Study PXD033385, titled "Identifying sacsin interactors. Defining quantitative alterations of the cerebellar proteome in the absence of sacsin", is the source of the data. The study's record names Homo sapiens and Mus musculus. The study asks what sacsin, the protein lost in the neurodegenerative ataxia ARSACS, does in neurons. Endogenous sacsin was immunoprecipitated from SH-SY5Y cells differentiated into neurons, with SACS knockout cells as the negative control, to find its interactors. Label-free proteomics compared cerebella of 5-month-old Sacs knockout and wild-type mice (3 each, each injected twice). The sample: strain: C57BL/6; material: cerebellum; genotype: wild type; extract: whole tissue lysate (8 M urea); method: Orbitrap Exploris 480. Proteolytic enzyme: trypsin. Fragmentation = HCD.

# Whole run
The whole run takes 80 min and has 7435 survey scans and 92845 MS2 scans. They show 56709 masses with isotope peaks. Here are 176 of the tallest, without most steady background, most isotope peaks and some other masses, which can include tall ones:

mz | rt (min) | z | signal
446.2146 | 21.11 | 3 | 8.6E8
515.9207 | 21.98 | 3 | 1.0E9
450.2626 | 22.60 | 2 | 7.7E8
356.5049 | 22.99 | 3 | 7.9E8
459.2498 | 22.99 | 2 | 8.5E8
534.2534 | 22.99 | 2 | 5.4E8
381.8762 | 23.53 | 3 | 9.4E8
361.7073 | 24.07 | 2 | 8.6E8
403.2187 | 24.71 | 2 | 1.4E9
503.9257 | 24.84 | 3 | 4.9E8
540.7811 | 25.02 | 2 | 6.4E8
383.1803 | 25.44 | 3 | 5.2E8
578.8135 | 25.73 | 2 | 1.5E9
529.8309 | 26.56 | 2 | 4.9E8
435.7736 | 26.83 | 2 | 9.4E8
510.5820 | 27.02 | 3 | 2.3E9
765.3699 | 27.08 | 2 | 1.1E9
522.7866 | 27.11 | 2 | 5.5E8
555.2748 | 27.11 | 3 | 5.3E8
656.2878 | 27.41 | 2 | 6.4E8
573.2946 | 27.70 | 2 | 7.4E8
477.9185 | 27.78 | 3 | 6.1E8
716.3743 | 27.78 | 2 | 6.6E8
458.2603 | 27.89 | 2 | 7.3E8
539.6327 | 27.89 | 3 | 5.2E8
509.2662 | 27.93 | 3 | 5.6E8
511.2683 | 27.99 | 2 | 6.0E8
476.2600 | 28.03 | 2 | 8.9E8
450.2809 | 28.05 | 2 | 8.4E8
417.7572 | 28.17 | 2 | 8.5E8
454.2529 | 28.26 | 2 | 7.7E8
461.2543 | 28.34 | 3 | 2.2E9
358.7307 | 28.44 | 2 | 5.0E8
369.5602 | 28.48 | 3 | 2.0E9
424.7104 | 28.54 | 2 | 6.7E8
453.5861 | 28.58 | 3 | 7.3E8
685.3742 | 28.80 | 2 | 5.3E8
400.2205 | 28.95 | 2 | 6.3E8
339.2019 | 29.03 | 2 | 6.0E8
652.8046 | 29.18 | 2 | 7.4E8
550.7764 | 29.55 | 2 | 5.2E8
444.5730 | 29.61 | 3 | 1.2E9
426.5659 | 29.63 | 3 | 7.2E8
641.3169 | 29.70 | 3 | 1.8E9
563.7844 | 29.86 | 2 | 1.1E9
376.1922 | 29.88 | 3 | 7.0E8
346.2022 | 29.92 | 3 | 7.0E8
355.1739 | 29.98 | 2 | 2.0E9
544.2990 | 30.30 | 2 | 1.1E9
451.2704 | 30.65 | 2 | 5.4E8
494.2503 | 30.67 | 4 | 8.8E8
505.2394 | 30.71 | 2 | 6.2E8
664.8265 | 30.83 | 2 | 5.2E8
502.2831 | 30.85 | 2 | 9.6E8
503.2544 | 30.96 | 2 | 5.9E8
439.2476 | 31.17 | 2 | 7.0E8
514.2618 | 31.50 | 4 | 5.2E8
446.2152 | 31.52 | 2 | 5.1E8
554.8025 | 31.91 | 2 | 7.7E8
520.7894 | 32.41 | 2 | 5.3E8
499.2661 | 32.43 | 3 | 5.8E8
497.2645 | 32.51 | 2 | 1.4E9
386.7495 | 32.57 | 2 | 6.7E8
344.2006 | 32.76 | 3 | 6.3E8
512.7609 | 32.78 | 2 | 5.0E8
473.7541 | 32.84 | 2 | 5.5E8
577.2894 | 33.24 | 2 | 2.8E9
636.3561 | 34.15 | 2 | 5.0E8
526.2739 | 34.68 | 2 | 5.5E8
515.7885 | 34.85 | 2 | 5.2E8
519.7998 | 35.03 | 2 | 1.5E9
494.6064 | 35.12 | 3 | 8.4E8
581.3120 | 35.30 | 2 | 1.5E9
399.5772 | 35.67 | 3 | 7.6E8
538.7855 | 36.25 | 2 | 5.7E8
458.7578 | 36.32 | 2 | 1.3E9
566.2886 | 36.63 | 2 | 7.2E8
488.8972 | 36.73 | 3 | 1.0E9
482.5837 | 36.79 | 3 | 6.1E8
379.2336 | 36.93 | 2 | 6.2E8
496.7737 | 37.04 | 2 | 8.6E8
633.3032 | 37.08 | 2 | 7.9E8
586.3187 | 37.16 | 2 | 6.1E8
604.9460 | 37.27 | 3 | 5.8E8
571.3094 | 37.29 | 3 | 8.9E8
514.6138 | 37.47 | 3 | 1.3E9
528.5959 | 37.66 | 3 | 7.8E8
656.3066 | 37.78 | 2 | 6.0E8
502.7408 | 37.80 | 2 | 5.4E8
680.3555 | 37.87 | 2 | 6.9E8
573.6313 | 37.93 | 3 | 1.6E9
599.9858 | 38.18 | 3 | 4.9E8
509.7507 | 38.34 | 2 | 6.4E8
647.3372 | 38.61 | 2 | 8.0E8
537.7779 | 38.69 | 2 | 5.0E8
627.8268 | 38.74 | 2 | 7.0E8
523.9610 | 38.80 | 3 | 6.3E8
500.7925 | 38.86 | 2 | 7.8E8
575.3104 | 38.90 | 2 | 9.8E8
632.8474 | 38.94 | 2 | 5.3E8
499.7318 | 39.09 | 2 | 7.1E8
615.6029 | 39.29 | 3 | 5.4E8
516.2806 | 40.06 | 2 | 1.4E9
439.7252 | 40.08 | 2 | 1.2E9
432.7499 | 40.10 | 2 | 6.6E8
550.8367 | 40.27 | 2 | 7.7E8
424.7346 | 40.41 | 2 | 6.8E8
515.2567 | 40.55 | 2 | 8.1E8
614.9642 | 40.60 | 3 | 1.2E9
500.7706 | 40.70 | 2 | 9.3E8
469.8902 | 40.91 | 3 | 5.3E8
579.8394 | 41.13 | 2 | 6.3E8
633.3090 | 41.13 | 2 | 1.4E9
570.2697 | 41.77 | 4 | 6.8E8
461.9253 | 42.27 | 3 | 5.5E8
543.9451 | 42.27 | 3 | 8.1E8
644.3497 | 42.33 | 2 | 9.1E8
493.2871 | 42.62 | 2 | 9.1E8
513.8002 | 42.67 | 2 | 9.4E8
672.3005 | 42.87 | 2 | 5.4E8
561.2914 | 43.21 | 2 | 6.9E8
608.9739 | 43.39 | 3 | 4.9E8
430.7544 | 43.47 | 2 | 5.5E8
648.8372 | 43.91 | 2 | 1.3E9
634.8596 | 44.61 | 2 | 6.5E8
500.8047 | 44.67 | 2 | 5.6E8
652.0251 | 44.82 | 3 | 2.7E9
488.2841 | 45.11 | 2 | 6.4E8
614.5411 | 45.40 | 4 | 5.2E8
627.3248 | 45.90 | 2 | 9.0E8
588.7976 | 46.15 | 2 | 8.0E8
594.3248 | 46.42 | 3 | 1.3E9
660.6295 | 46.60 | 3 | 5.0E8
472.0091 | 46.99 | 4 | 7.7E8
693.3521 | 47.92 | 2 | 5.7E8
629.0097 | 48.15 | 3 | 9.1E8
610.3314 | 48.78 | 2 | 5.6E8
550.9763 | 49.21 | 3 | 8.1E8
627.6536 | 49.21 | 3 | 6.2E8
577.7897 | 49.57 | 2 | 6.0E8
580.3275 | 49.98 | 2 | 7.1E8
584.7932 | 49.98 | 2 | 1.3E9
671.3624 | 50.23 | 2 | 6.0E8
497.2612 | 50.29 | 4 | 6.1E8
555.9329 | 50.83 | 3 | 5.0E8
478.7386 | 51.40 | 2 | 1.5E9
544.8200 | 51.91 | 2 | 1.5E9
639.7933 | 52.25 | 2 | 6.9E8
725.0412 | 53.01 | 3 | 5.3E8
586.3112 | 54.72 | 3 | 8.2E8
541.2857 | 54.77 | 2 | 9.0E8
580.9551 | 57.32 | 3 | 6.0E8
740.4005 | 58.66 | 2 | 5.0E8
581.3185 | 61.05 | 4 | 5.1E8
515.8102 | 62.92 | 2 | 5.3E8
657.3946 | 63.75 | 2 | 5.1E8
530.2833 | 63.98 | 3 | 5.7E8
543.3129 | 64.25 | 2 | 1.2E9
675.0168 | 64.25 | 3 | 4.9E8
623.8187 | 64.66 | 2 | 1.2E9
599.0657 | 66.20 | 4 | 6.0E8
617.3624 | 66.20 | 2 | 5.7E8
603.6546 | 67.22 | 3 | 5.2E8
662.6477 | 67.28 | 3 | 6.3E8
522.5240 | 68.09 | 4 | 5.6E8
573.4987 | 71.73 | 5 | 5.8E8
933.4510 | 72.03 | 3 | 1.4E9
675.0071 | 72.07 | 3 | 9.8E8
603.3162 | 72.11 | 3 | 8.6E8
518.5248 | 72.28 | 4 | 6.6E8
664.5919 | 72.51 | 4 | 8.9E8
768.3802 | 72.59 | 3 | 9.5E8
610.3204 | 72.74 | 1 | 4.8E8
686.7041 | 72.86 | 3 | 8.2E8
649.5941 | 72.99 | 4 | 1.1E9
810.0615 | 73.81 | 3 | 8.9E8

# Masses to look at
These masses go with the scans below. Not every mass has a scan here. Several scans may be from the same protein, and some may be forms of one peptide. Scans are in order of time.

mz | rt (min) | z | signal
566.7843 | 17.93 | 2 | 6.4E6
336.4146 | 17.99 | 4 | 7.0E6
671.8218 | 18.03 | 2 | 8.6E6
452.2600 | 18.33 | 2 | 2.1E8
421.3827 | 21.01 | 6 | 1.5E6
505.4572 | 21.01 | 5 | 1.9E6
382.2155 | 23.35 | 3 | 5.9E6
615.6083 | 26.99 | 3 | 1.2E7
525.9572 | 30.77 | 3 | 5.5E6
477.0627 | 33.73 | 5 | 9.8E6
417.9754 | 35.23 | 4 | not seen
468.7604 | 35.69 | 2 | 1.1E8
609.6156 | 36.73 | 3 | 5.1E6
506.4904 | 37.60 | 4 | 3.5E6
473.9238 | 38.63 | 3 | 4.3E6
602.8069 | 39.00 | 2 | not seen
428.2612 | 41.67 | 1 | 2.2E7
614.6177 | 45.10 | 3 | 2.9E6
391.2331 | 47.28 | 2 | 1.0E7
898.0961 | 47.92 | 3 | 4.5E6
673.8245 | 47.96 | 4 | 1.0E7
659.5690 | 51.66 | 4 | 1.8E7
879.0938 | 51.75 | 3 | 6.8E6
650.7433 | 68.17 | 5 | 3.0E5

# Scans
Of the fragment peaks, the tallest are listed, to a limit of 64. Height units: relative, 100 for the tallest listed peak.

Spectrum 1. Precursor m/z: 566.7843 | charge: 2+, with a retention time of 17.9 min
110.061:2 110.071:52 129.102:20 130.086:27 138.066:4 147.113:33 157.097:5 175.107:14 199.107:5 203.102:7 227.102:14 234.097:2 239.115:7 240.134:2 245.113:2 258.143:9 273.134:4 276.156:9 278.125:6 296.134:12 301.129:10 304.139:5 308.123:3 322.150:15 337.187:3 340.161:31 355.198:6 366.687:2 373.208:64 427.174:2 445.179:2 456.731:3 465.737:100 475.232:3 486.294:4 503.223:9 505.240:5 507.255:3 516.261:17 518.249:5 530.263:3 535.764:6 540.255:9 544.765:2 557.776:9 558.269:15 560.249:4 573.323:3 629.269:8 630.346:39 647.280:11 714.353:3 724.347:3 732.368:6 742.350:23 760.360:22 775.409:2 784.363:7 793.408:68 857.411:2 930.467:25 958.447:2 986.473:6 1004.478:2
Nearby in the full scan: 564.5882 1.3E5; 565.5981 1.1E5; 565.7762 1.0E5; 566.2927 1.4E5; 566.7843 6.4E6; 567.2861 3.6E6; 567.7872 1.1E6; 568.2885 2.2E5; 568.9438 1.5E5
Peptide matches:
1. KDGDSRTPEK: moderate, 70%
2. KDGDRSTPEK: very low, 5%
Peak annotations (best match):
| m/z | ion |
|---|---|
| 129.10 | y1-H2O |
| 130.09 | y1-NH3 |
| 147.11 | y1 |
| 227.10 | b2-NH3 |
| 258.14 | y2-H2O |
| 276.16 | y2 |
| 355.20 | y3-H2O |
| 373.21 | y3 |
| 557.78 | precursor-H2O^2 |
| 558.27 | precursor-NH3^2 |
| 732.37 | a7 |
| 742.35 | b7-H2O |
| 760.36 | b7 |
| 857.41 | b8 |

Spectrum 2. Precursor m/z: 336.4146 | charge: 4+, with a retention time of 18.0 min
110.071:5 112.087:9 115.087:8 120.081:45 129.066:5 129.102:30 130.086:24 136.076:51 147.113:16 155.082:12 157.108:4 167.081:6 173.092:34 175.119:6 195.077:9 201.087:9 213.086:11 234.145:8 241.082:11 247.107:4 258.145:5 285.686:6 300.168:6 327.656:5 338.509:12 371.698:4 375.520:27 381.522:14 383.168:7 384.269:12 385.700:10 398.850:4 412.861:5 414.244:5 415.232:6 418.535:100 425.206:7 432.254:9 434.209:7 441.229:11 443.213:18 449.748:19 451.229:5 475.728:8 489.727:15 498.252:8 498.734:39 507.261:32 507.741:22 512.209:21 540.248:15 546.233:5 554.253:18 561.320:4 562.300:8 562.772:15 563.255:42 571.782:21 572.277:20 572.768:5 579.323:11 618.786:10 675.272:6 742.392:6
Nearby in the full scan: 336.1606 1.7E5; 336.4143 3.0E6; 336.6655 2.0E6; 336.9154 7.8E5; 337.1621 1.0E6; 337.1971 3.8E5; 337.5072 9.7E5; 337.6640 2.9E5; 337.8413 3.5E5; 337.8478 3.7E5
Peptide matches:
1. AEEDRYFREK: very high, 99%
Peak annotations:
| m/z | ion |
|---|---|
| 112.09 | R-NH3 immonium |
| 120.08 | F immonium |
| 129.10 | y1-H2O |
| 130.09 | y1-NH3 |
| 136.08 | Y immonium |
| 147.11 | y1 |
| 173.09 | a2 |
| 201.09 | b2 |
| 258.15 | y2-H2O |
| 300.17 | y6^3 |
| 338.51 | y7^3 |
| 371.70 | y5^2 |
| 381.52 | y8^3 |
| 414.24 | y3-H2O |
| 415.23 | y3-NH3 |
| 432.25 | y3 |
| 441.23 | y6-NH3^2 |
| 449.75 | y6^2 |
| 498.25 | y7-H2O^2 |
| 507.26 | y7^2 |
| 561.32 | y4-H2O |
| 562.30 | y4-NH3 |
| 562.77 | y8-H2O^2 |
| 571.78 | y8^2 |
| 579.32 | y4 |
| 742.39 | y5 |

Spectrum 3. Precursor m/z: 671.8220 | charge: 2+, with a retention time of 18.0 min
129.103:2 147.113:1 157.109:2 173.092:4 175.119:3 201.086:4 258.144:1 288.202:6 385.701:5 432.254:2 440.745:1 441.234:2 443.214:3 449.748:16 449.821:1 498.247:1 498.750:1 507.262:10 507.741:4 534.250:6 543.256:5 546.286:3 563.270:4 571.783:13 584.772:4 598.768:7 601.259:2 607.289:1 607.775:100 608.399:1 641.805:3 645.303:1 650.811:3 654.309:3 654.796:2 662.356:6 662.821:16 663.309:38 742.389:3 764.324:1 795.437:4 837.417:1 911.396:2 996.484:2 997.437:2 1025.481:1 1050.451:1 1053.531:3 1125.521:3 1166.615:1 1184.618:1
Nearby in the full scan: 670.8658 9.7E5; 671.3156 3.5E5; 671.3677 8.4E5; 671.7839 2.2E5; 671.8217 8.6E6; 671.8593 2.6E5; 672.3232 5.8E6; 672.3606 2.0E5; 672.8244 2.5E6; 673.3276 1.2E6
Same neutral mass as scan 2, at another charge and at about the same time. Recurring here: scan 2's b2, y1, y3, y5, y6^2, y7^2 and y8^2.
Peptide matches:
1. AEEDRYFREK: very high, 99%
Peak annotations:
| m/z | ion |
|---|---|
| 129.10 | y1-H2O |
| 147.11 | y1 |
| 173.09 | a2 |
| 201.09 | b2 |
| 258.14 | y2-H2O |
| 432.25 | y3 |
| 440.75 | y6-H2O^2 |
| 441.23 | y6-NH3^2 |
| 449.75 | y6^2 |
| 498.75 | y7-NH3^2 |
| 507.26 | y7^2 |
| 534.25 | b8^2 |
| 563.27 | y8-NH3^2 |
| 571.78 | y8^2 |
| 598.77 | b9^2 |
| 601.26 | b5 |
| 662.82 | precursor-H2O^2 |
| 663.31 | precursor-NH3^2 |
| 742.39 | y5 |
| 764.32 | b6 |
| 911.40 | b7 |
| 996.48 | y7-NH3 |
| 1125.52 | y8-NH3 |

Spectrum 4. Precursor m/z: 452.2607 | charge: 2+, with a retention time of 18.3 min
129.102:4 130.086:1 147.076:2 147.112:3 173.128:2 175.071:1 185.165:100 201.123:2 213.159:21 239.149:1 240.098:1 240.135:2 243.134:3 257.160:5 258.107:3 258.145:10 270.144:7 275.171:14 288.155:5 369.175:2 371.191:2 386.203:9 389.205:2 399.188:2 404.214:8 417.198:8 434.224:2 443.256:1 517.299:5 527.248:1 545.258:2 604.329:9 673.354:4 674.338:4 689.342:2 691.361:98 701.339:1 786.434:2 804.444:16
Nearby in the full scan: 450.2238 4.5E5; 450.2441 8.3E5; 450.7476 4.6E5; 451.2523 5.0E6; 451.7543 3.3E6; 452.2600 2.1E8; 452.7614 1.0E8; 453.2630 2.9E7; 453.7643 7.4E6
Peptide matches:
1. VISSIEQK: high, 90%
2. VLSSIEQK: very low, 5%
Peak annotations (best match):
| m/z | ion |
|---|---|
| 129.10 | y1-H2O |
| 130.09 | y1-NH3 |
| 147.08 | int(SS-CO) |
| 147.11 | y1 |
| 173.13 | int(IS-CO) |
| 175.07 | int(SS) |
| 185.17 | a2 |
| 201.12 | int(IS) |
| 213.16 | b2 |
| 240.10 | int(EQ-H2O) |
| 243.13 | int(IE) |
| 257.16 | y2-H2O |
| 258.11 | int(EQ) |
| 258.15 | y2-NH3 |
| 270.14 | int(ISS-H2O) |
| 275.17 | y2 |
| 288.16 | int(ISS) |
| 371.19 | int(IEQ) |
| 386.20 | y3-H2O |
| 404.21 | y3 |
| 417.20 | int(SSIE) |
| 443.26 | precursor-H2O^2 |
| 517.30 | y4 |
| 604.33 | y5 |
| 673.35 | y6-H2O |
| 674.34 | y6-NH3 |
| 691.36 | y6 |
| 786.43 | y7-H2O |
| 804.44 | y7 |

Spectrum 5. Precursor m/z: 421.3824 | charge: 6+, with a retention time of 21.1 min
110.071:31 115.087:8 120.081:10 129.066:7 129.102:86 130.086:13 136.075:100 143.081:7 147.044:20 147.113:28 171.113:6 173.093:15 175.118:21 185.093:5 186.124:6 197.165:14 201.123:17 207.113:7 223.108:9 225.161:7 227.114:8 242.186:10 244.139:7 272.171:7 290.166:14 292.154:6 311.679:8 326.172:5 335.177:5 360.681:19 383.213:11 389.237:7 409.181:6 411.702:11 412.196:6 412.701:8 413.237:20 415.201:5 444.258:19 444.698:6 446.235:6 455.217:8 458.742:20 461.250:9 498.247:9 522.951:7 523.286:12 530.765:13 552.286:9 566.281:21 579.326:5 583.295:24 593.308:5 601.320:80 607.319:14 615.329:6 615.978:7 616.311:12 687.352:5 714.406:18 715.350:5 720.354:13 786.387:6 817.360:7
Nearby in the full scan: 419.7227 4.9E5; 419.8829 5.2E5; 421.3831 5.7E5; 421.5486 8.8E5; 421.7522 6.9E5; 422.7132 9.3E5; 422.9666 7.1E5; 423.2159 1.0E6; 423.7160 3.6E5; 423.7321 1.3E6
Peptide matches:
1. SRLSYAGGRPPSYAGSPVHHAAER: very high, 99%
Peak annotations:
| m/z | ion |
|---|---|
| 110.07 | H immonium |
| 136.08 | Y immonium |
| 175.12 | y1 |
| 227.11 | b2-NH3 |
| 244.14 | b2 |
| 292.15 | y5^2 |
| 335.18 | y9^3 |
| 360.68 | y6^2 |
| 409.18 | int(HAAE) |
| 444.26 | b4 |
| 446.24 | y4 |
| 458.74 | y8^2 |
| 523.29 | b10^2 |
| 530.77 | y10^2 |
| 566.28 | y11^2 |
| 579.33 | a5 |
| 583.30 | y5 |
| 607.32 | b5 |
| 615.33 | b12^2 |
| 615.98 | y18^3 |
| 616.31 | y18^3 M+1 |
| 720.35 | y6 |

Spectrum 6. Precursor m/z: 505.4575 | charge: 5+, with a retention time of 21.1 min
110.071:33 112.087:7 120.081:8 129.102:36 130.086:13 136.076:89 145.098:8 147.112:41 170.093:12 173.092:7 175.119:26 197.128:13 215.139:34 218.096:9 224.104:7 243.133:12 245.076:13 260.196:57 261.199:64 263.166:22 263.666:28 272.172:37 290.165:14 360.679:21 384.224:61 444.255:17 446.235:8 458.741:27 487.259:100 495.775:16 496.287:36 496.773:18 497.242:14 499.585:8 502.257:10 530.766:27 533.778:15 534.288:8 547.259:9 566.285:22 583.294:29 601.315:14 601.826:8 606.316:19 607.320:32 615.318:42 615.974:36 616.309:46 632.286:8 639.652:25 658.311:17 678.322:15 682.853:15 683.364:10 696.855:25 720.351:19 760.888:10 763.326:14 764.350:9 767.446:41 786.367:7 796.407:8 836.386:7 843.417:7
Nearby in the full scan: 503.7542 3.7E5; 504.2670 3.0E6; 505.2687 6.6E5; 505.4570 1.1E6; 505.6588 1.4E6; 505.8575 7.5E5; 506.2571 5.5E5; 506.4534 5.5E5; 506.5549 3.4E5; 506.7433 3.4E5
The same neutral mass as scan 5, at another charge and at about the same time. The peaks in common include scan 5's y4, y5, y6, y6^2, y8^2, y10^2, y11^2 and y18^3.
Peptide matches:
1. SRLSYAGGRPPSYAGSPVHHAAER: very high, 99%
Peak annotations:
| m/z | ion |
|---|---|
| 110.07 | H immonium |
| 112.09 | R-NH3 immonium |
| 136.08 | Y immonium |
| 175.12 | y1 |
| 360.68 | y6^2 |
| 444.26 | b4 |
| 446.24 | y4 |
| 458.74 | y8^2 |
| 502.26 | y9^2 |
| 530.77 | y10^2 |
| 566.29 | y11^2 |
| 583.29 | y5 |
| 606.32 | b12-H2O^2 |
| 607.32 | b5 |
| 615.32 | b12^2 |
| 615.97 | y18^3 |
| 616.31 | y18^3 M+1 |
| 639.65 | y19^3 |
| 696.86 | b13^2 |
| 720.35 | y6 |
| 760.89 | b15^2 |

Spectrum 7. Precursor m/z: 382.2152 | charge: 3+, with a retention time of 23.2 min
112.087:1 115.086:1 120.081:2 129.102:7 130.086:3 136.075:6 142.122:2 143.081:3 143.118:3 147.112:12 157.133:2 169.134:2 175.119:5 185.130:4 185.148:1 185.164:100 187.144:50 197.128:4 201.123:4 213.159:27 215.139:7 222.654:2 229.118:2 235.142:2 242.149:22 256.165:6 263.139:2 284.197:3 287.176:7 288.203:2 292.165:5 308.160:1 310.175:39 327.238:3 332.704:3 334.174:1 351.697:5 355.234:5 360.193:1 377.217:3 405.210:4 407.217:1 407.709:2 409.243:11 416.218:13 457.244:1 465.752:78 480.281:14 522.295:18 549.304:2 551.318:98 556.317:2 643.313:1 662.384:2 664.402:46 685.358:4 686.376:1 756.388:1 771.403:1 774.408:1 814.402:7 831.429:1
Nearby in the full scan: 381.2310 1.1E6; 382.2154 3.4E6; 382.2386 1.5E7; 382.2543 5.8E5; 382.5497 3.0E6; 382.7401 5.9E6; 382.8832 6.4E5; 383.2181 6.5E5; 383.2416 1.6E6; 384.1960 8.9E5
Peptide matches:
1. TLVEEERLR: very high, 99%
Peak annotations:
| m/z | ion |
|---|---|
| 112.09 | R-NH3 immonium |
| 175.12 | y1 |
| 187.14 | a2 |
| 197.13 | b2-H2O |
| 215.14 | b2 |
| 222.65 | y3^2 |
| 287.18 | y4^2 |
| 288.20 | y2 |
| 351.70 | y5^2 |
| 407.22 | y6-H2O^2 |
| 407.71 | y6-NH3^2 |
| 416.22 | y6^2 |
| 457.24 | y7-NH3^2 |
| 465.75 | y7^2 |
| 522.30 | y8^2 |
| 556.32 | y4-NH3 |
| 685.36 | y5-NH3 |
| 814.40 | y6-NH3 |
| 831.43 | y6 |

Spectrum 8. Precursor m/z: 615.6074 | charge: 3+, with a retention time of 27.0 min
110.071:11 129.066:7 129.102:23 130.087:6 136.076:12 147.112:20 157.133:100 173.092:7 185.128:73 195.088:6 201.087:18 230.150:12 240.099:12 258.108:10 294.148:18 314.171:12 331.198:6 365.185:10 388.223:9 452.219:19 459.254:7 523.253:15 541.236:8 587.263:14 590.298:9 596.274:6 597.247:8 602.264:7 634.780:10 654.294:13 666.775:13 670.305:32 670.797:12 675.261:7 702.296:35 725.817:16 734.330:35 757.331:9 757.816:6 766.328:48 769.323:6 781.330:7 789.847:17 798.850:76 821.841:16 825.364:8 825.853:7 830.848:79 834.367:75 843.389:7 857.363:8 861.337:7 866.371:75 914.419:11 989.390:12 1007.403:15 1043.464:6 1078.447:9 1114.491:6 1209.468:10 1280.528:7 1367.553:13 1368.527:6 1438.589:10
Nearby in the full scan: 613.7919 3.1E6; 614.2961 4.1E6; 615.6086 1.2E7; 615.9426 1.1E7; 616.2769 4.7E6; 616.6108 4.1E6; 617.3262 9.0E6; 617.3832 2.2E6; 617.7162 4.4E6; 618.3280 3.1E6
Peptide matches:
1. LAEQAERYDDMASAM[Oxidation]K: high, 90%
Peak annotations:
| m/z | ion |
|---|---|
| 129.10 | y1-H2O |
| 130.09 | y1-NH3 |
| 136.08 | Y immonium |
| 147.11 | y1 |
| 157.13 | a2 |
| 173.09 | int(AE-CO) |
| 185.13 | b2 |
| 201.09 | int(AE) |
| 230.15 | y2-CH4SO |
| 240.10 | int(EQ-H2O) |
| 258.11 | int(EQ) |
| 294.15 | y2 |
| 314.17 | b3 |
| 365.19 | y3 |
| 452.22 | y4 |
| 459.25 | y5-CH4SO |
| 523.25 | y5 |
| 587.26 | b10-H2O^2 |
| 590.30 | y6-CH4SO |
| 596.27 | b10^2 |
| 602.26 | y10^2 |
| 634.78 | y11-CH4SO^2 |
| 654.29 | y6 |
| 666.78 | y11^2 |
| 670.31 | y12-CH4SO^2 |
| 702.30 | y12^2 |
| 734.33 | y13-CH4SO^2 |
| 757.33 | y13-H2O^2 |
| 757.82 | y13-NH3^2 |
| 766.33 | y13^2 |
| 769.32 | y7 |
| 798.85 | y14-CH4SO^2 |
| 821.84 | y14-H2O^2 |
| 830.85 | y14^2 |
| 834.37 | y15-CH4SO^2 |
| 857.36 | y15-H2O^2 |
| 866.37 | y15^2 |

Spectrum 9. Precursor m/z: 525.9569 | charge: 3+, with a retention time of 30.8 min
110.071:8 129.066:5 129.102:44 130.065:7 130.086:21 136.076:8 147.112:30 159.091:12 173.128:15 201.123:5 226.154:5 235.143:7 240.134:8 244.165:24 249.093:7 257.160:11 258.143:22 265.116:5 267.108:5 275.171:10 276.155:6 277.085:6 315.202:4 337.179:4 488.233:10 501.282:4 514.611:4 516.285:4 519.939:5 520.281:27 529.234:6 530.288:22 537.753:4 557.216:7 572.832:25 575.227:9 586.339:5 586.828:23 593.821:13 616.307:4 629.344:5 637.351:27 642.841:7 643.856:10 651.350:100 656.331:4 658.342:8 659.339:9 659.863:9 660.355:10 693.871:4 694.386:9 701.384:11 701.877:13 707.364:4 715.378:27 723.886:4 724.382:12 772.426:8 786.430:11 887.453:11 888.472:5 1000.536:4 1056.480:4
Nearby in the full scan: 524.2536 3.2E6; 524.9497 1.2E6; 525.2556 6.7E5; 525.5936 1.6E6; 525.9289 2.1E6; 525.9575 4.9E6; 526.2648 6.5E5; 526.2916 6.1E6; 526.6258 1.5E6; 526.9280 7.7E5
Peptide matches:
1. RSSWRVISSIEQK: high, 90%
Peak annotations:
| m/z | ion |
|---|---|
| 129.10 | y1-H2O |
| 130.09 | y1-NH3 |
| 147.11 | y1 |
| 159.09 | W immonium |
| 173.13 | int(IS-CO) |
| 201.12 | int(IS) |
| 257.16 | y2-H2O |
| 258.14 | y2-NH3 |
| 275.17 | y2 |
| 337.18 | b5^2 |
| 520.28 | precursor-NH3^3 |
| 530.29 | b9^2 |
| 586.83 | b10^2 |
| 642.84 | b11-NH3^2 |
| 651.35 | b11^2 |
| 656.33 | b5-NH3 |
| 715.38 | b12^2 |
| 772.43 | b6 |
| 786.43 | y7-H2O |

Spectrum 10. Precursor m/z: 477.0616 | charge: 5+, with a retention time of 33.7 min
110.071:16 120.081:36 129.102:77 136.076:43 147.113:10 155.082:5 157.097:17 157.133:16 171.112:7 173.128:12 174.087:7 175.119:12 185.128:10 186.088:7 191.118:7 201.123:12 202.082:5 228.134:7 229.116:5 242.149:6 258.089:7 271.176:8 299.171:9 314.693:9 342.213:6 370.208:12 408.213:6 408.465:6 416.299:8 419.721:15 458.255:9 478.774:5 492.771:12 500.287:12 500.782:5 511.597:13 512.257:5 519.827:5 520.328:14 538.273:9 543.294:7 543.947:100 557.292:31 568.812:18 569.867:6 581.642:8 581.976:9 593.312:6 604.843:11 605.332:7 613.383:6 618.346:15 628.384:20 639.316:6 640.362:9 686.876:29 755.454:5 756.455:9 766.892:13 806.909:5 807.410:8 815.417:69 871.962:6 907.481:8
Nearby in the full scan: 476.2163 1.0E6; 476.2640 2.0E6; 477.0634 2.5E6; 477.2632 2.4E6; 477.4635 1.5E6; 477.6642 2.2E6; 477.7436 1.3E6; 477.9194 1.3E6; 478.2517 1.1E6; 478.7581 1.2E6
Peptide matches:
1. GVLGGALAIPC[Carbamidomethyl]HVHHLRPPHSR: very high, 99%
Peak annotations:
| m/z | ion |
|---|---|
| 110.07 | H immonium |
| 129.10 | a2 |
| 157.10 | b2 |
| 157.13 | int(AL-CO) |
| 171.11 | int(LG) |
| 175.12 | y1 |
| 185.13 | int(AL) |
| 186.09 | int(GGA) |
| 228.13 | int(LGG) |
| 242.15 | int(GAL) |
| 258.09 | int(PC[Carbamidomethyl]) |
| 299.17 | int(LGGA) |
| 458.26 | y11^3 |
| 500.29 | y8^2 |
| 511.60 | y12^3 |
| 543.95 | y13^3 |
| 568.81 | y9^2 |
| 581.64 | y14^3 |
| 581.98 | y14^3 M+1 |
| 593.31 | y5 |
| 618.35 | y10^2 |
| 686.88 | y11^2 |
| 766.89 | y12^2 |
| 806.91 | y13-NH3^2 |
| 807.41 | y13-NH3^2 M+1 |
| 815.42 | y13^2 |
| 871.96 | y14^2 |
| 907.48 | y15^2 |

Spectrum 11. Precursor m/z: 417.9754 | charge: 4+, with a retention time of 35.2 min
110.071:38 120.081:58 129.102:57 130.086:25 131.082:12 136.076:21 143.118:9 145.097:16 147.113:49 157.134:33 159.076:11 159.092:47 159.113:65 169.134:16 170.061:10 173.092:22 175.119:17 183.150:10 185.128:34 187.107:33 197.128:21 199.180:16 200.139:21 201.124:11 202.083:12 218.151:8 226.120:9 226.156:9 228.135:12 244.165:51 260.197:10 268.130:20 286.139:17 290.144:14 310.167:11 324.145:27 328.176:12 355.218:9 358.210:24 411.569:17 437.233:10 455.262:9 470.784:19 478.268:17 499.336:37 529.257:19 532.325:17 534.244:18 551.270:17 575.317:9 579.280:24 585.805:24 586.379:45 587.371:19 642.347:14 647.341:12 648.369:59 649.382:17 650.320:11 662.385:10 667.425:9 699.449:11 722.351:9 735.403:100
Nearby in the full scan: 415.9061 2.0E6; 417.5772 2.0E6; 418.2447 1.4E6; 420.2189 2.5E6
Peptide matches:
1. ASNLLLGFDRSHPNK: very high, 99%
Peak annotations:
| m/z | ion |
|---|---|
| 110.07 | H immonium |
| 120.08 | F immonium |
| 129.10 | y1-H2O |
| 130.09 | y1-NH3 |
| 131.08 | y2^2 |
| 147.11 | y1 |
| 159.08 | b2 |
| 358.21 | y3 |
| 529.26 | y9^2 |
| 585.81 | y10^2 |
| 642.35 | y11^2 |
| 647.34 | b12-H2O^2 |

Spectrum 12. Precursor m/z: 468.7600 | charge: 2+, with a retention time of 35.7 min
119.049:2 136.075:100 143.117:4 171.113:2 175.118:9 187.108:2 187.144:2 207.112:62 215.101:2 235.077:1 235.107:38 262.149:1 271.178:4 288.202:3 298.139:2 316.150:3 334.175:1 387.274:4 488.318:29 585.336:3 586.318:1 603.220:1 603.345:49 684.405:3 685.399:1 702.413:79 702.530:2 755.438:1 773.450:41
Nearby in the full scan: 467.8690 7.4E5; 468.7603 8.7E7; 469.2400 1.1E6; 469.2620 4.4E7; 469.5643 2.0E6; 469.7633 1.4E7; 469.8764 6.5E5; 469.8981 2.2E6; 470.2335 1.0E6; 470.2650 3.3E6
Peptide matches:
1. YAVDTVLR: very high, 99%
Peak annotations:
| m/z | ion |
|---|---|
| 136.08 | Y immonium |
| 143.12 | int(AV-CO) |
| 171.11 | int(AV) |
| 175.12 | y1 |
| 187.11 | int(VD-CO) |
| 207.11 | a2 |
| 215.10 | int(VD) |
| 235.11 | b2 |
| 271.18 | y2-NH3 |
| 288.20 | y2 |
| 298.14 | int(VDT-H2O) |
| 316.15 | int(VDT) |
| 334.18 | b3 |
| 387.27 | y3 |
| 488.32 | y4 |
| 585.34 | y5-H2O |
| 586.32 | y5-NH3 |
| 603.35 | y5 |
| 684.41 | y6-H2O |
| 702.41 | y6 |
| 755.44 | y7-H2O |
| 773.45 | y7 |

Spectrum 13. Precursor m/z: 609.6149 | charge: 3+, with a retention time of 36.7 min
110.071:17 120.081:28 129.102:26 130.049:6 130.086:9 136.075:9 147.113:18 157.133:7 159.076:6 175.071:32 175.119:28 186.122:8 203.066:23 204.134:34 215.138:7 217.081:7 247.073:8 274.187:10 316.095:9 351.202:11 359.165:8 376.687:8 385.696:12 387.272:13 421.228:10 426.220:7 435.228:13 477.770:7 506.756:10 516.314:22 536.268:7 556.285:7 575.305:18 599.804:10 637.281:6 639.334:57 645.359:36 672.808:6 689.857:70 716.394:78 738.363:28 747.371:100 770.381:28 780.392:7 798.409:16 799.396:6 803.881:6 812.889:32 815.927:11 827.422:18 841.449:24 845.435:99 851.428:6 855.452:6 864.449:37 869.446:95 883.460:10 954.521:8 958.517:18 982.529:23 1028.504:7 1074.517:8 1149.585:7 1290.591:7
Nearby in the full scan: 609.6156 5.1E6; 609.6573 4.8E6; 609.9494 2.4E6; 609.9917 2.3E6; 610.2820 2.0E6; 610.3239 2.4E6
Peptide matches:
1. DSMDTGAGSIREAGGAFGK: high, 90%
Peak annotations:
| m/z | ion |
|---|---|
| 120.08 | F immonium |
| 129.10 | y1-H2O |
| 130.09 | y1-NH3 |
| 147.11 | y1 |
| 175.07 | a2 |
| 186.12 | y2-H2O |
| 203.07 | b2 |
| 204.13 | y2 |
| 316.10 | b3-H2O |
| 351.20 | y3 |
| 575.31 | y12^2 |
| 637.28 | b13-H2O^2 |
| 639.33 | y14^2 |
| 689.86 | y15^2 |
| 738.36 | y16-H2O^2 |
| 747.37 | y16^2 |
| 803.88 | y17-H2O^2 |
| 812.89 | y17^2 |

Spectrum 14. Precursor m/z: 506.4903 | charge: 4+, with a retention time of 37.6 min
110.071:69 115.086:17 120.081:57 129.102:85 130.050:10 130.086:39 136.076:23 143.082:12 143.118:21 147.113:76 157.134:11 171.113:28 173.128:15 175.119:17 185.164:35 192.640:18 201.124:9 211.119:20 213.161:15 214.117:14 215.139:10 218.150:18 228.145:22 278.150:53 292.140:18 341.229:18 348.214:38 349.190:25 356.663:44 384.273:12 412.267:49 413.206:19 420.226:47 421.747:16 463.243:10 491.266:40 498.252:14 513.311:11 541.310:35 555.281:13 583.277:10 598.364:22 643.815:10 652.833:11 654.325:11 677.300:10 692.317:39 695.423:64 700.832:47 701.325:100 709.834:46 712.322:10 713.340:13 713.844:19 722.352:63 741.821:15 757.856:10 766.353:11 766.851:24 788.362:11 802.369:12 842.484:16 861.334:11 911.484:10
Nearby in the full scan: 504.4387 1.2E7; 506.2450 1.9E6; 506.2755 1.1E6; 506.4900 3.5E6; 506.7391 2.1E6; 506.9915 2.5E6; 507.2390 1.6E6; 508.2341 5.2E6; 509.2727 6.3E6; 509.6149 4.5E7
Peptide matches:
1. ARLAEQ[Ammonia-loss]AERYDDMAAAMK: moderate, 65%
Peak annotations:
| m/z | ion |
|---|---|
| 129.10 | y1-H2O |
| 130.09 | y1-NH3 |
| 136.08 | Y immonium |
| 147.11 | y1 |
| 211.12 | b2-NH3 |
| 214.12 | int(AAA) |
| 228.15 | b2 |
| 278.15 | y2 |
| 341.23 | b3 |
| 349.19 | y3 |
| 384.27 | a4 |
| 412.27 | b4 |
| 420.23 | y4 |
| 491.27 | y5 |
| 513.31 | a5 |
| 541.31 | b5 |
| 643.82 | b11^2 |
| 677.30 | y12-H2O^2 |
| 692.32 | b12-H2O^2 |
| 701.33 | b12^2 |
| 741.82 | y13^2 |
| 766.85 | b13^2 |
| 802.37 | b14^2 |

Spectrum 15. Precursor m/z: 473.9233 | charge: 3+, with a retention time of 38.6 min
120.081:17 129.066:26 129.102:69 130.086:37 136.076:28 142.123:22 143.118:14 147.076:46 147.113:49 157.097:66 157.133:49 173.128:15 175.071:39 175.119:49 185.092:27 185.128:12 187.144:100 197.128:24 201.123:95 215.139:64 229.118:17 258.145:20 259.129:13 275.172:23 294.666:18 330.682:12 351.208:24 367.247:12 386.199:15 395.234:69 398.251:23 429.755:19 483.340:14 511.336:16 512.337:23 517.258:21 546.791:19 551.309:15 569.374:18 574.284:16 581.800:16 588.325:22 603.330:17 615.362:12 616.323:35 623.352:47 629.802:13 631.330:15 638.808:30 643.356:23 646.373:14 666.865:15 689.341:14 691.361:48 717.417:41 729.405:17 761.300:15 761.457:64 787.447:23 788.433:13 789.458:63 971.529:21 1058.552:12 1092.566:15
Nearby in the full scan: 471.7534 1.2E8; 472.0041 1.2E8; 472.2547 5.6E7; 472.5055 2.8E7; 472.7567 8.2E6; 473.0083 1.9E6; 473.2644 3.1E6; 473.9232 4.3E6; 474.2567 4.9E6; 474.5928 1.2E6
Relative to scan 9, this peptide measures about 156.10 Da lighter. The peaks in common include scan 9's y1 and y2. Moved by the same mass, divided by the ion's charge: that scan's b5^2 to 259.13 (b4^2 here), b6 to 616.32 (b5 here).
Peptide matches:
1. SSWRVISSIEQK: very high, 99%
Peak annotations:
| m/z | ion |
|---|---|
| 129.10 | y1-H2O |
| 130.09 | y1-NH3 |
| 147.08 | a2 |
| 147.11 | y1 |
| 175.07 | b2 |
| 258.15 | y2-NH3 |
| 259.13 | b4^2 |
| 275.17 | y2 |
| 386.20 | y3-H2O |
| 517.26 | b4 |
| 588.33 | a5 |
| 616.32 | b5 |
| 623.35 | y10^2 |
| 666.87 | y11^2 |
| 691.36 | y6 |
| 729.41 | b6 |

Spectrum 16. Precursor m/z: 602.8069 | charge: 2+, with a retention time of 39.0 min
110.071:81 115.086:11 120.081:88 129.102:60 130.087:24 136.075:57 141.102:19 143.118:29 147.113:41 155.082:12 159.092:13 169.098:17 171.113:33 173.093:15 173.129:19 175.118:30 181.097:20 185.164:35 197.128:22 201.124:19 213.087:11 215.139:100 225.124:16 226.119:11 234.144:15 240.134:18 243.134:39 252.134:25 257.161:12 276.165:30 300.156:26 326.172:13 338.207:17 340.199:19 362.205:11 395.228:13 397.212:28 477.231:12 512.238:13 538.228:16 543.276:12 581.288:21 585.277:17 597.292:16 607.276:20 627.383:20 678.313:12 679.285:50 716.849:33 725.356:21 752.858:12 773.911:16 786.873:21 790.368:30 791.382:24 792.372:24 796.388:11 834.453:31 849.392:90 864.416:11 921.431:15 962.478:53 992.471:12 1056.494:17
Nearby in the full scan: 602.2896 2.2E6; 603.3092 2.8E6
Peptide matches:
1. ELLGLSDDGGTK: very high, 99%
Peak annotations:
| m/z | ion |
|---|---|
| 129.10 | y1-H2O |
| 130.09 | y1-NH3 |
| 147.11 | y1 |
| 215.14 | a2 |
| 225.12 | b2-H2O |
| 243.13 | b2 |
| 338.21 | b3-H2O |
| 362.21 | y4 |
| 395.23 | b4-H2O |
| 477.23 | y5 |
| 679.29 | y7 |
| 792.37 | y8 |
| 849.39 | y9 |
| 962.48 | y10 |

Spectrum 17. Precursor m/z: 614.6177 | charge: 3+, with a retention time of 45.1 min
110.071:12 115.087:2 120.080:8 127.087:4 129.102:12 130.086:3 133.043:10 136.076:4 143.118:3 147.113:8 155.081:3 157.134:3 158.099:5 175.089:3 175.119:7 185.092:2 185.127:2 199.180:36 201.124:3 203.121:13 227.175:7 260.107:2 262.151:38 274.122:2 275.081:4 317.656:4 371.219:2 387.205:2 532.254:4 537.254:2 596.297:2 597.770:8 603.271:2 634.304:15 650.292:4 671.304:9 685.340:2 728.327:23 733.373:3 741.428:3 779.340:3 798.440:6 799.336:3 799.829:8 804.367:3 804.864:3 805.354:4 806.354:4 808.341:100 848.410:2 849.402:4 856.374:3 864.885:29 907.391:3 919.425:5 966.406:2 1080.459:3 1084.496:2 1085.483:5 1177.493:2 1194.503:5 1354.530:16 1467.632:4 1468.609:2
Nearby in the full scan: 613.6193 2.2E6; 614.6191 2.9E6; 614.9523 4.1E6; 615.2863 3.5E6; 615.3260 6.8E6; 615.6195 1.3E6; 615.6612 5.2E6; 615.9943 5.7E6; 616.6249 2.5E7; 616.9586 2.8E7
Peptide matches:
1. LLC[Carbamidomethyl]NFMRQEC[Carbamidomethyl]LDSR: very high, 99%
Peak annotations:
| m/z | ion |
|---|---|
| 120.08 | F immonium |
| 133.04 | C(cam) immonium |
| 175.12 | y1 |
| 199.18 | a2 |
| 227.18 | b2 |
| 262.15 | y2 |
| 274.12 | int(LC[Carbamidomethyl]) |
| 275.08 | int(C[Carbamidomethyl]N) |
| 387.21 | b3 |
| 597.77 | y9^2 |
| 650.29 | y5 |
| 671.30 | y10^2 |
| 728.33 | y11^2 |
| 779.34 | y6 |
| 799.34 | y12-H2O^2 |
| 799.83 | y12-NH3^2 |
| 808.34 | y12^2 |
| 856.37 | y13-NH3^2 |
| 864.89 | y13^2 |
| 907.39 | y7 |

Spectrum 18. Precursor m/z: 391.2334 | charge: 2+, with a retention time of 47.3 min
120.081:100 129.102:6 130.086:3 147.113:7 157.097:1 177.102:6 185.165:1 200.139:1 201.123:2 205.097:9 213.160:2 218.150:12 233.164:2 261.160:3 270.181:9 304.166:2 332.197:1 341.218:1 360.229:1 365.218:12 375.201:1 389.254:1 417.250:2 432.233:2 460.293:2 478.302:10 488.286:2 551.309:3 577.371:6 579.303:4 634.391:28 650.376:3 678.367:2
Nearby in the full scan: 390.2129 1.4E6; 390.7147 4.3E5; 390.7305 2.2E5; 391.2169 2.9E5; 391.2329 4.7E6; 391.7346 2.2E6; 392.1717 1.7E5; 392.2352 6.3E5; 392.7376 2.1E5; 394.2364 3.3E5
Peptide matches:
1. FGVLFAK: very high, 99%
Peak annotations:
| m/z | ion |
|---|---|
| 120.08 | F immonium |
| 129.10 | y1-H2O |
| 130.09 | y1-NH3 |
| 147.11 | y1 |
| 157.10 | int(GV) |
| 177.10 | a2 |
| 185.17 | int(VL-CO) |
| 200.14 | y2-H2O |
| 201.12 | y2-NH3 |
| 205.10 | b2 |
| 213.16 | int(VL) |
| 218.15 | y2 |
| 233.16 | int(LF-CO) |
| 261.16 | int(LF) |
| 270.18 | int(GVL) |
| 304.17 | b3 |
| 332.20 | int(LFA) |
| 360.23 | int(VLF) |
| 365.22 | y3 |
| 389.25 | a4 |
| 417.25 | b4 |
| 460.29 | y4-H2O |
| 478.30 | y4 |
| 577.37 | y5 |
| 634.39 | y6 |

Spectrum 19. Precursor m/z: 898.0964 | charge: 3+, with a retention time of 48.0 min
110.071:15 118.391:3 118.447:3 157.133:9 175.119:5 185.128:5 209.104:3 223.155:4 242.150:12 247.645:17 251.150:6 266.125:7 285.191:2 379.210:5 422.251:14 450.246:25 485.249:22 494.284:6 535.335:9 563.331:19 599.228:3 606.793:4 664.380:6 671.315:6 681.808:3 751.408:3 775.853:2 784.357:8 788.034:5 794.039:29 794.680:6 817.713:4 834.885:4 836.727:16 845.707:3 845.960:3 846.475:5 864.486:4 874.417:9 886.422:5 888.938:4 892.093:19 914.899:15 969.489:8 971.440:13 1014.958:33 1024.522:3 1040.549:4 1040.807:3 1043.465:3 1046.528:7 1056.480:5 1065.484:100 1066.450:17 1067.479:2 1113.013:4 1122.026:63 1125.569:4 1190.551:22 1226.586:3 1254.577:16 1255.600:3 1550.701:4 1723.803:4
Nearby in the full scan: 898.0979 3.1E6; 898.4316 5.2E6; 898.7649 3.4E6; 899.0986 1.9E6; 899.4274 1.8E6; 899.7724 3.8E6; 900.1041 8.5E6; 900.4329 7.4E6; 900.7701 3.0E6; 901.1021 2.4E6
Peptide matches:
1. ALGAHLTSIC[Carbamidomethyl]TPEEQDFVNDRYR: very high, 99%
Peak annotations:
| m/z | ion |
|---|---|
| 110.07 | H immonium |
| 157.13 | a2 |
| 175.12 | y1 |
| 185.13 | b2 |
| 209.10 | int(AH) |
| 223.16 | int(HL-CO) |
| 242.15 | b3 |
| 247.65 | y3^2 |
| 251.15 | int(HL) |
| 266.13 | int(GAH) |
| 379.21 | int(LGAH) |
| 422.25 | a5 |
| 450.25 | b5 |
| 485.25 | y7^2 |
| 494.28 | y3 |
| 535.34 | a6 |
| 563.33 | b6 |
| 599.23 | int(PEEQD) |
| 606.79 | y9^2 |
| 664.38 | b7 |
| 671.32 | y10^2 |
| 751.41 | b8 |
| 775.85 | y12-NH3^2 |
| 784.36 | y12^2 |
| 817.71 | y20^3 |
| 834.89 | y13^2 |
| 836.73 | y21^3 |
| 846.48 | b9-H2O |
| 864.49 | b9 |
| 874.42 | y22^3 |
| 892.09 | precursor-H2O^3 |
| 914.90 | y14^2 |
| 969.49 | y7 |
| 971.44 | y15^2 |
| 1014.96 | y16^2 |
| 1024.52 | b10 |
| 1056.48 | y17-H2O^2 |
| 1065.48 | y17^2 |
| 1067.48 | y8-NH3 |
| 1113.01 | y18-H2O^2 |
| 1122.03 | y18^2 |
| 1125.57 | b11 |
| 1190.55 | y19^2 |
| 1254.58 | y21^2 |
| 1550.70 | y12-NH3 |
| 1723.80 | b16 |

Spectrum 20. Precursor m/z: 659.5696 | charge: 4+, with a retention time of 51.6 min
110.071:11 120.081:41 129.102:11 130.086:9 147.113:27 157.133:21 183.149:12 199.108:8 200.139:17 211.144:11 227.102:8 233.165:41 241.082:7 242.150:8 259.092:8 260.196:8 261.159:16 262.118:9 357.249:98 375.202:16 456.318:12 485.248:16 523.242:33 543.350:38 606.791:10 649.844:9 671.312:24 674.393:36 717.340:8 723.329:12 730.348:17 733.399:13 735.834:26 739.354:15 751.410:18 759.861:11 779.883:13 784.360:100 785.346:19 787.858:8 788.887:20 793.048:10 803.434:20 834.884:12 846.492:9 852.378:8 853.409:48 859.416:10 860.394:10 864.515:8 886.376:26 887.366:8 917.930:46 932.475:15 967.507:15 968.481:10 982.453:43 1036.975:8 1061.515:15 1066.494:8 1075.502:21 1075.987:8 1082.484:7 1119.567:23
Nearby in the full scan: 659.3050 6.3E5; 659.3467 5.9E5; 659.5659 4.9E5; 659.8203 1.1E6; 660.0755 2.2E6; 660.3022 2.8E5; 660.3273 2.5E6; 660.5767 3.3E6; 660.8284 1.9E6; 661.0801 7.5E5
Against scan 19, this peptide measures about 57.02 Da lighter. Recurring here: that scan's b3, b8, y7^2, y9^2, y10^2, y12^2 and y13^2. Shifted by that mass, divided by the ion's charge: that scan's b10 to 967.51, y17^2 to 1036.98.
Peptide matches:
1. ALGAHLTSICTPEEQDFVNDRYR: high, 90%
Peak annotations:
| m/z | ion |
|---|---|
| 110.07 | H immonium |
| 120.08 | F immonium |
| 157.13 | a2 |
| 242.15 | b3 |
| 485.25 | y7^2 |
| 523.24 | y12^3 |
| 606.79 | y9^2 |
| 671.31 | y10^2 |
| 733.40 | b8-H2O |
| 735.83 | y11^2 |
| 751.41 | b8 |
| 784.36 | y12^2 |
| 834.88 | y13^2 |
| 967.51 | b10 |
| 1036.98 | y17^2 |

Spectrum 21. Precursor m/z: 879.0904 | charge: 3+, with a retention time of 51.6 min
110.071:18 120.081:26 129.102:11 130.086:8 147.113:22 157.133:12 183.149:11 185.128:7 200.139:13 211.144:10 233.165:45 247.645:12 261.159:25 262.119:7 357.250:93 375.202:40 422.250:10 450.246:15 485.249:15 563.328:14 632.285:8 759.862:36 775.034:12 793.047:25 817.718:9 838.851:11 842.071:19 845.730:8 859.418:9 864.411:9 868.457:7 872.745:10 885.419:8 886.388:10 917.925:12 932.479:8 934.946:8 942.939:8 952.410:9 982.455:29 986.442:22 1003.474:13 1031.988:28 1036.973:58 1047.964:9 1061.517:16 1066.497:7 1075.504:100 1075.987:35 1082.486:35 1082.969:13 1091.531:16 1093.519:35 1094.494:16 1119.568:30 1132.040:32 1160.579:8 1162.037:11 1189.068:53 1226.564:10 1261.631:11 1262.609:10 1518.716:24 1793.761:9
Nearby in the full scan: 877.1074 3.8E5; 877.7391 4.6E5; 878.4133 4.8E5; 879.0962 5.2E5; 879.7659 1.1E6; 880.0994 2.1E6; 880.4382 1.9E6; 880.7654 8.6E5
Relative to scan 19, the neutral mass is about 57.02 Da lighter. Shared peaks include scan 19's b2, b5, b6, y3^2 and y7^2. Shifted by that mass, divided by the ion's charge: that scan's y14^2 to 886.39, y15^2 to 942.94, y16^2 to 986.44, y17^2 to 1036.97, y18^2 to 1093.52.
Peptide matches:
1. ALGAHLTSICTPEEQDFVNDRYR: high, 90%
Peak annotations:
| m/z | ion |
|---|---|
| 110.07 | H immonium |
| 120.08 | F immonium |
| 157.13 | a2 |
| 185.13 | b2 |
| 247.65 | y3^2 |
| 422.25 | a5 |
| 450.25 | b5 |
| 485.25 | y7^2 |
| 563.33 | b6 |
| 817.72 | y21^3 |
| 886.39 | y14^2 |
| 942.94 | y15^2 |
| 986.44 | y16^2 |
| 1036.97 | y17^2 |
| 1066.50 | y8-H2O |
| 1093.52 | y18^2 |
| 1162.04 | y19^2 |

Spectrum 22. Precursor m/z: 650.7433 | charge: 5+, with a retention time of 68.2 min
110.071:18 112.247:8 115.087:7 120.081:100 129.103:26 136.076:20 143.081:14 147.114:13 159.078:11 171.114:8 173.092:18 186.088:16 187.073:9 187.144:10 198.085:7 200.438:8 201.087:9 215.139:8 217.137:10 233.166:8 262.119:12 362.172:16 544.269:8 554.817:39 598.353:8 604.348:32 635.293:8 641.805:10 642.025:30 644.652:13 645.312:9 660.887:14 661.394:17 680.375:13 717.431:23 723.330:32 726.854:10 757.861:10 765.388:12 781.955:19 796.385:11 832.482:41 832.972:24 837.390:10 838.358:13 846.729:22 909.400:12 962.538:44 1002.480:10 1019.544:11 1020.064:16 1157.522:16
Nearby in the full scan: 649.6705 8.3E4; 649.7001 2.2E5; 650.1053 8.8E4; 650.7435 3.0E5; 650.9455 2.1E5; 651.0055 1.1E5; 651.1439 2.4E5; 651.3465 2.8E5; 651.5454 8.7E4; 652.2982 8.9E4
Peptide matches:
1. AALQTIGEDQGQNPYTELLVLEAHRDIVR: high, 90%
Peak annotations:
| m/z | ion |
|---|---|
| 110.07 | H immonium |
| 115.09 | a2 |
| 136.08 | Y immonium |
| 143.08 | b2 |
| 362.17 | int(PYT) |
| 554.82 | y9^2 |
| 598.35 | b6 |
| 604.35 | y10^2 |
| 642.03 | y16^3 |
| 660.89 | y11^2 |
| 661.39 | y11^2 M+1 |
| 717.43 | y12^2 |
| 781.96 | y13^2 |
| 832.48 | y14^2 |
| 962.54 | y16^2 |
| 1019.54 | y17^2 |

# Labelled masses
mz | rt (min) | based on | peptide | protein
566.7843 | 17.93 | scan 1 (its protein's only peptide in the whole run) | KDGDSRTPEK (uncertain) | Mlip, if the peptide is right (rests on one peptide)
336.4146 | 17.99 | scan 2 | AEEDRYFREK | Atp5if1
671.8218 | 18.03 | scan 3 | AEEDRYFREK | Atp5if1
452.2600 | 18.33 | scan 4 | VISSIEQK | Ywhag (or a close relative)
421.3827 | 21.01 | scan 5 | SRLSYAGGRPPSYAGSPVHHAAER | Srcin1
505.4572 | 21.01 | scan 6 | SRLSYAGGRPPSYAGSPVHHAAER | Srcin1
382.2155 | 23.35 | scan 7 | TLVEEERLR | Srcin1
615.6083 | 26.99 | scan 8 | LAEQAERYDDMASAM[Oxidation]K | Ywhah
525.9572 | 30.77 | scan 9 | RSSWRVISSIEQK | Ywhag (or a close relative)
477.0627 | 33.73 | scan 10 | GVLGGALAIPC[Carbamidomethyl]HVHHLRPPHSR | Bcan
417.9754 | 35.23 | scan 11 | ASNLLLGFDRSHPNK | Sorl1
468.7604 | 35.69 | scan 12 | YAVDTVLR | Bcan
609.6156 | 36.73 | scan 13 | DSMDTGAGSIREAGGAFGK | Atp5if1
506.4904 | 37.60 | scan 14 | ARLAEQ[Ammonia-loss]AERYDDMAAAMK (uncertain) | Ywhag, if the peptide is right
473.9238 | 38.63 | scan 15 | SSWRVISSIEQK | Ywhag (or a close relative)
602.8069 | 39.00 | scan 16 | ELLGLSDDGGTK | Garnl3
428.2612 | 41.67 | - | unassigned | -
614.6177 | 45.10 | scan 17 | LLC[Carbamidomethyl]NFMRQEC[Carbamidomethyl]LDSR | Psma1
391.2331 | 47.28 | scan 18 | FGVLFAK | Garnl3
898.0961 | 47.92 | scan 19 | ALGAHLTSIC[Carbamidomethyl]TPEEQDFVNDRYR | Bcan
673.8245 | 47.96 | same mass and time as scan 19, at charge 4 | ALGAHLTSIC[Carbamidomethyl]TPEEQDFVNDRYR | Bcan
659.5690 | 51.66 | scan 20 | ALGAHLTSICTPEEQDFVNDRYR | Bcan
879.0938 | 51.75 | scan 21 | ALGAHLTSICTPEEQDFVNDRYR | Bcan
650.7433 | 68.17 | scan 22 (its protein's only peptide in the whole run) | AALQTIGEDQGQNPYTELLVLEAHRDIVR | Wdr41 (rests on one peptide)

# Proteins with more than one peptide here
- Scans 2, 3 and 13: 2 peptides of ATPase inhibitor, mitochondrial (Atp5if1, O35143). These scans cover residues 31-49 and 53-62 of its 106 residues.
- Scans 4, 9 and 15: 3 peptides of 14-3-3 protein gamma (Ywhag, P61982). These scans cover residues 57-69 of its 247 residues. Each could also come from a close relative. Scan 14 may belong here too.
- Scans 5, 6 and 7: 2 peptides of SRC kinase signaling inhibitor 1 (Srcin1, Q9QWI6). These scans cover residues 396-419 and 780-788 of its 1250 residues.
- Scans 10, 12, 19, 20 and 21: 3 peptides of Brevican core protein (Bcan, Q61361). These scans cover residues 46-67, 694-716 and 810-817 of its 883 residues.
- Scans 16 and 18: 2 peptides of GTPase-activating Rap/Ran-GAP domain-like protein 3 (Garnl3, Q3V0G7). These scans cover residues 228-234 and 936-947 of its 1038 residues.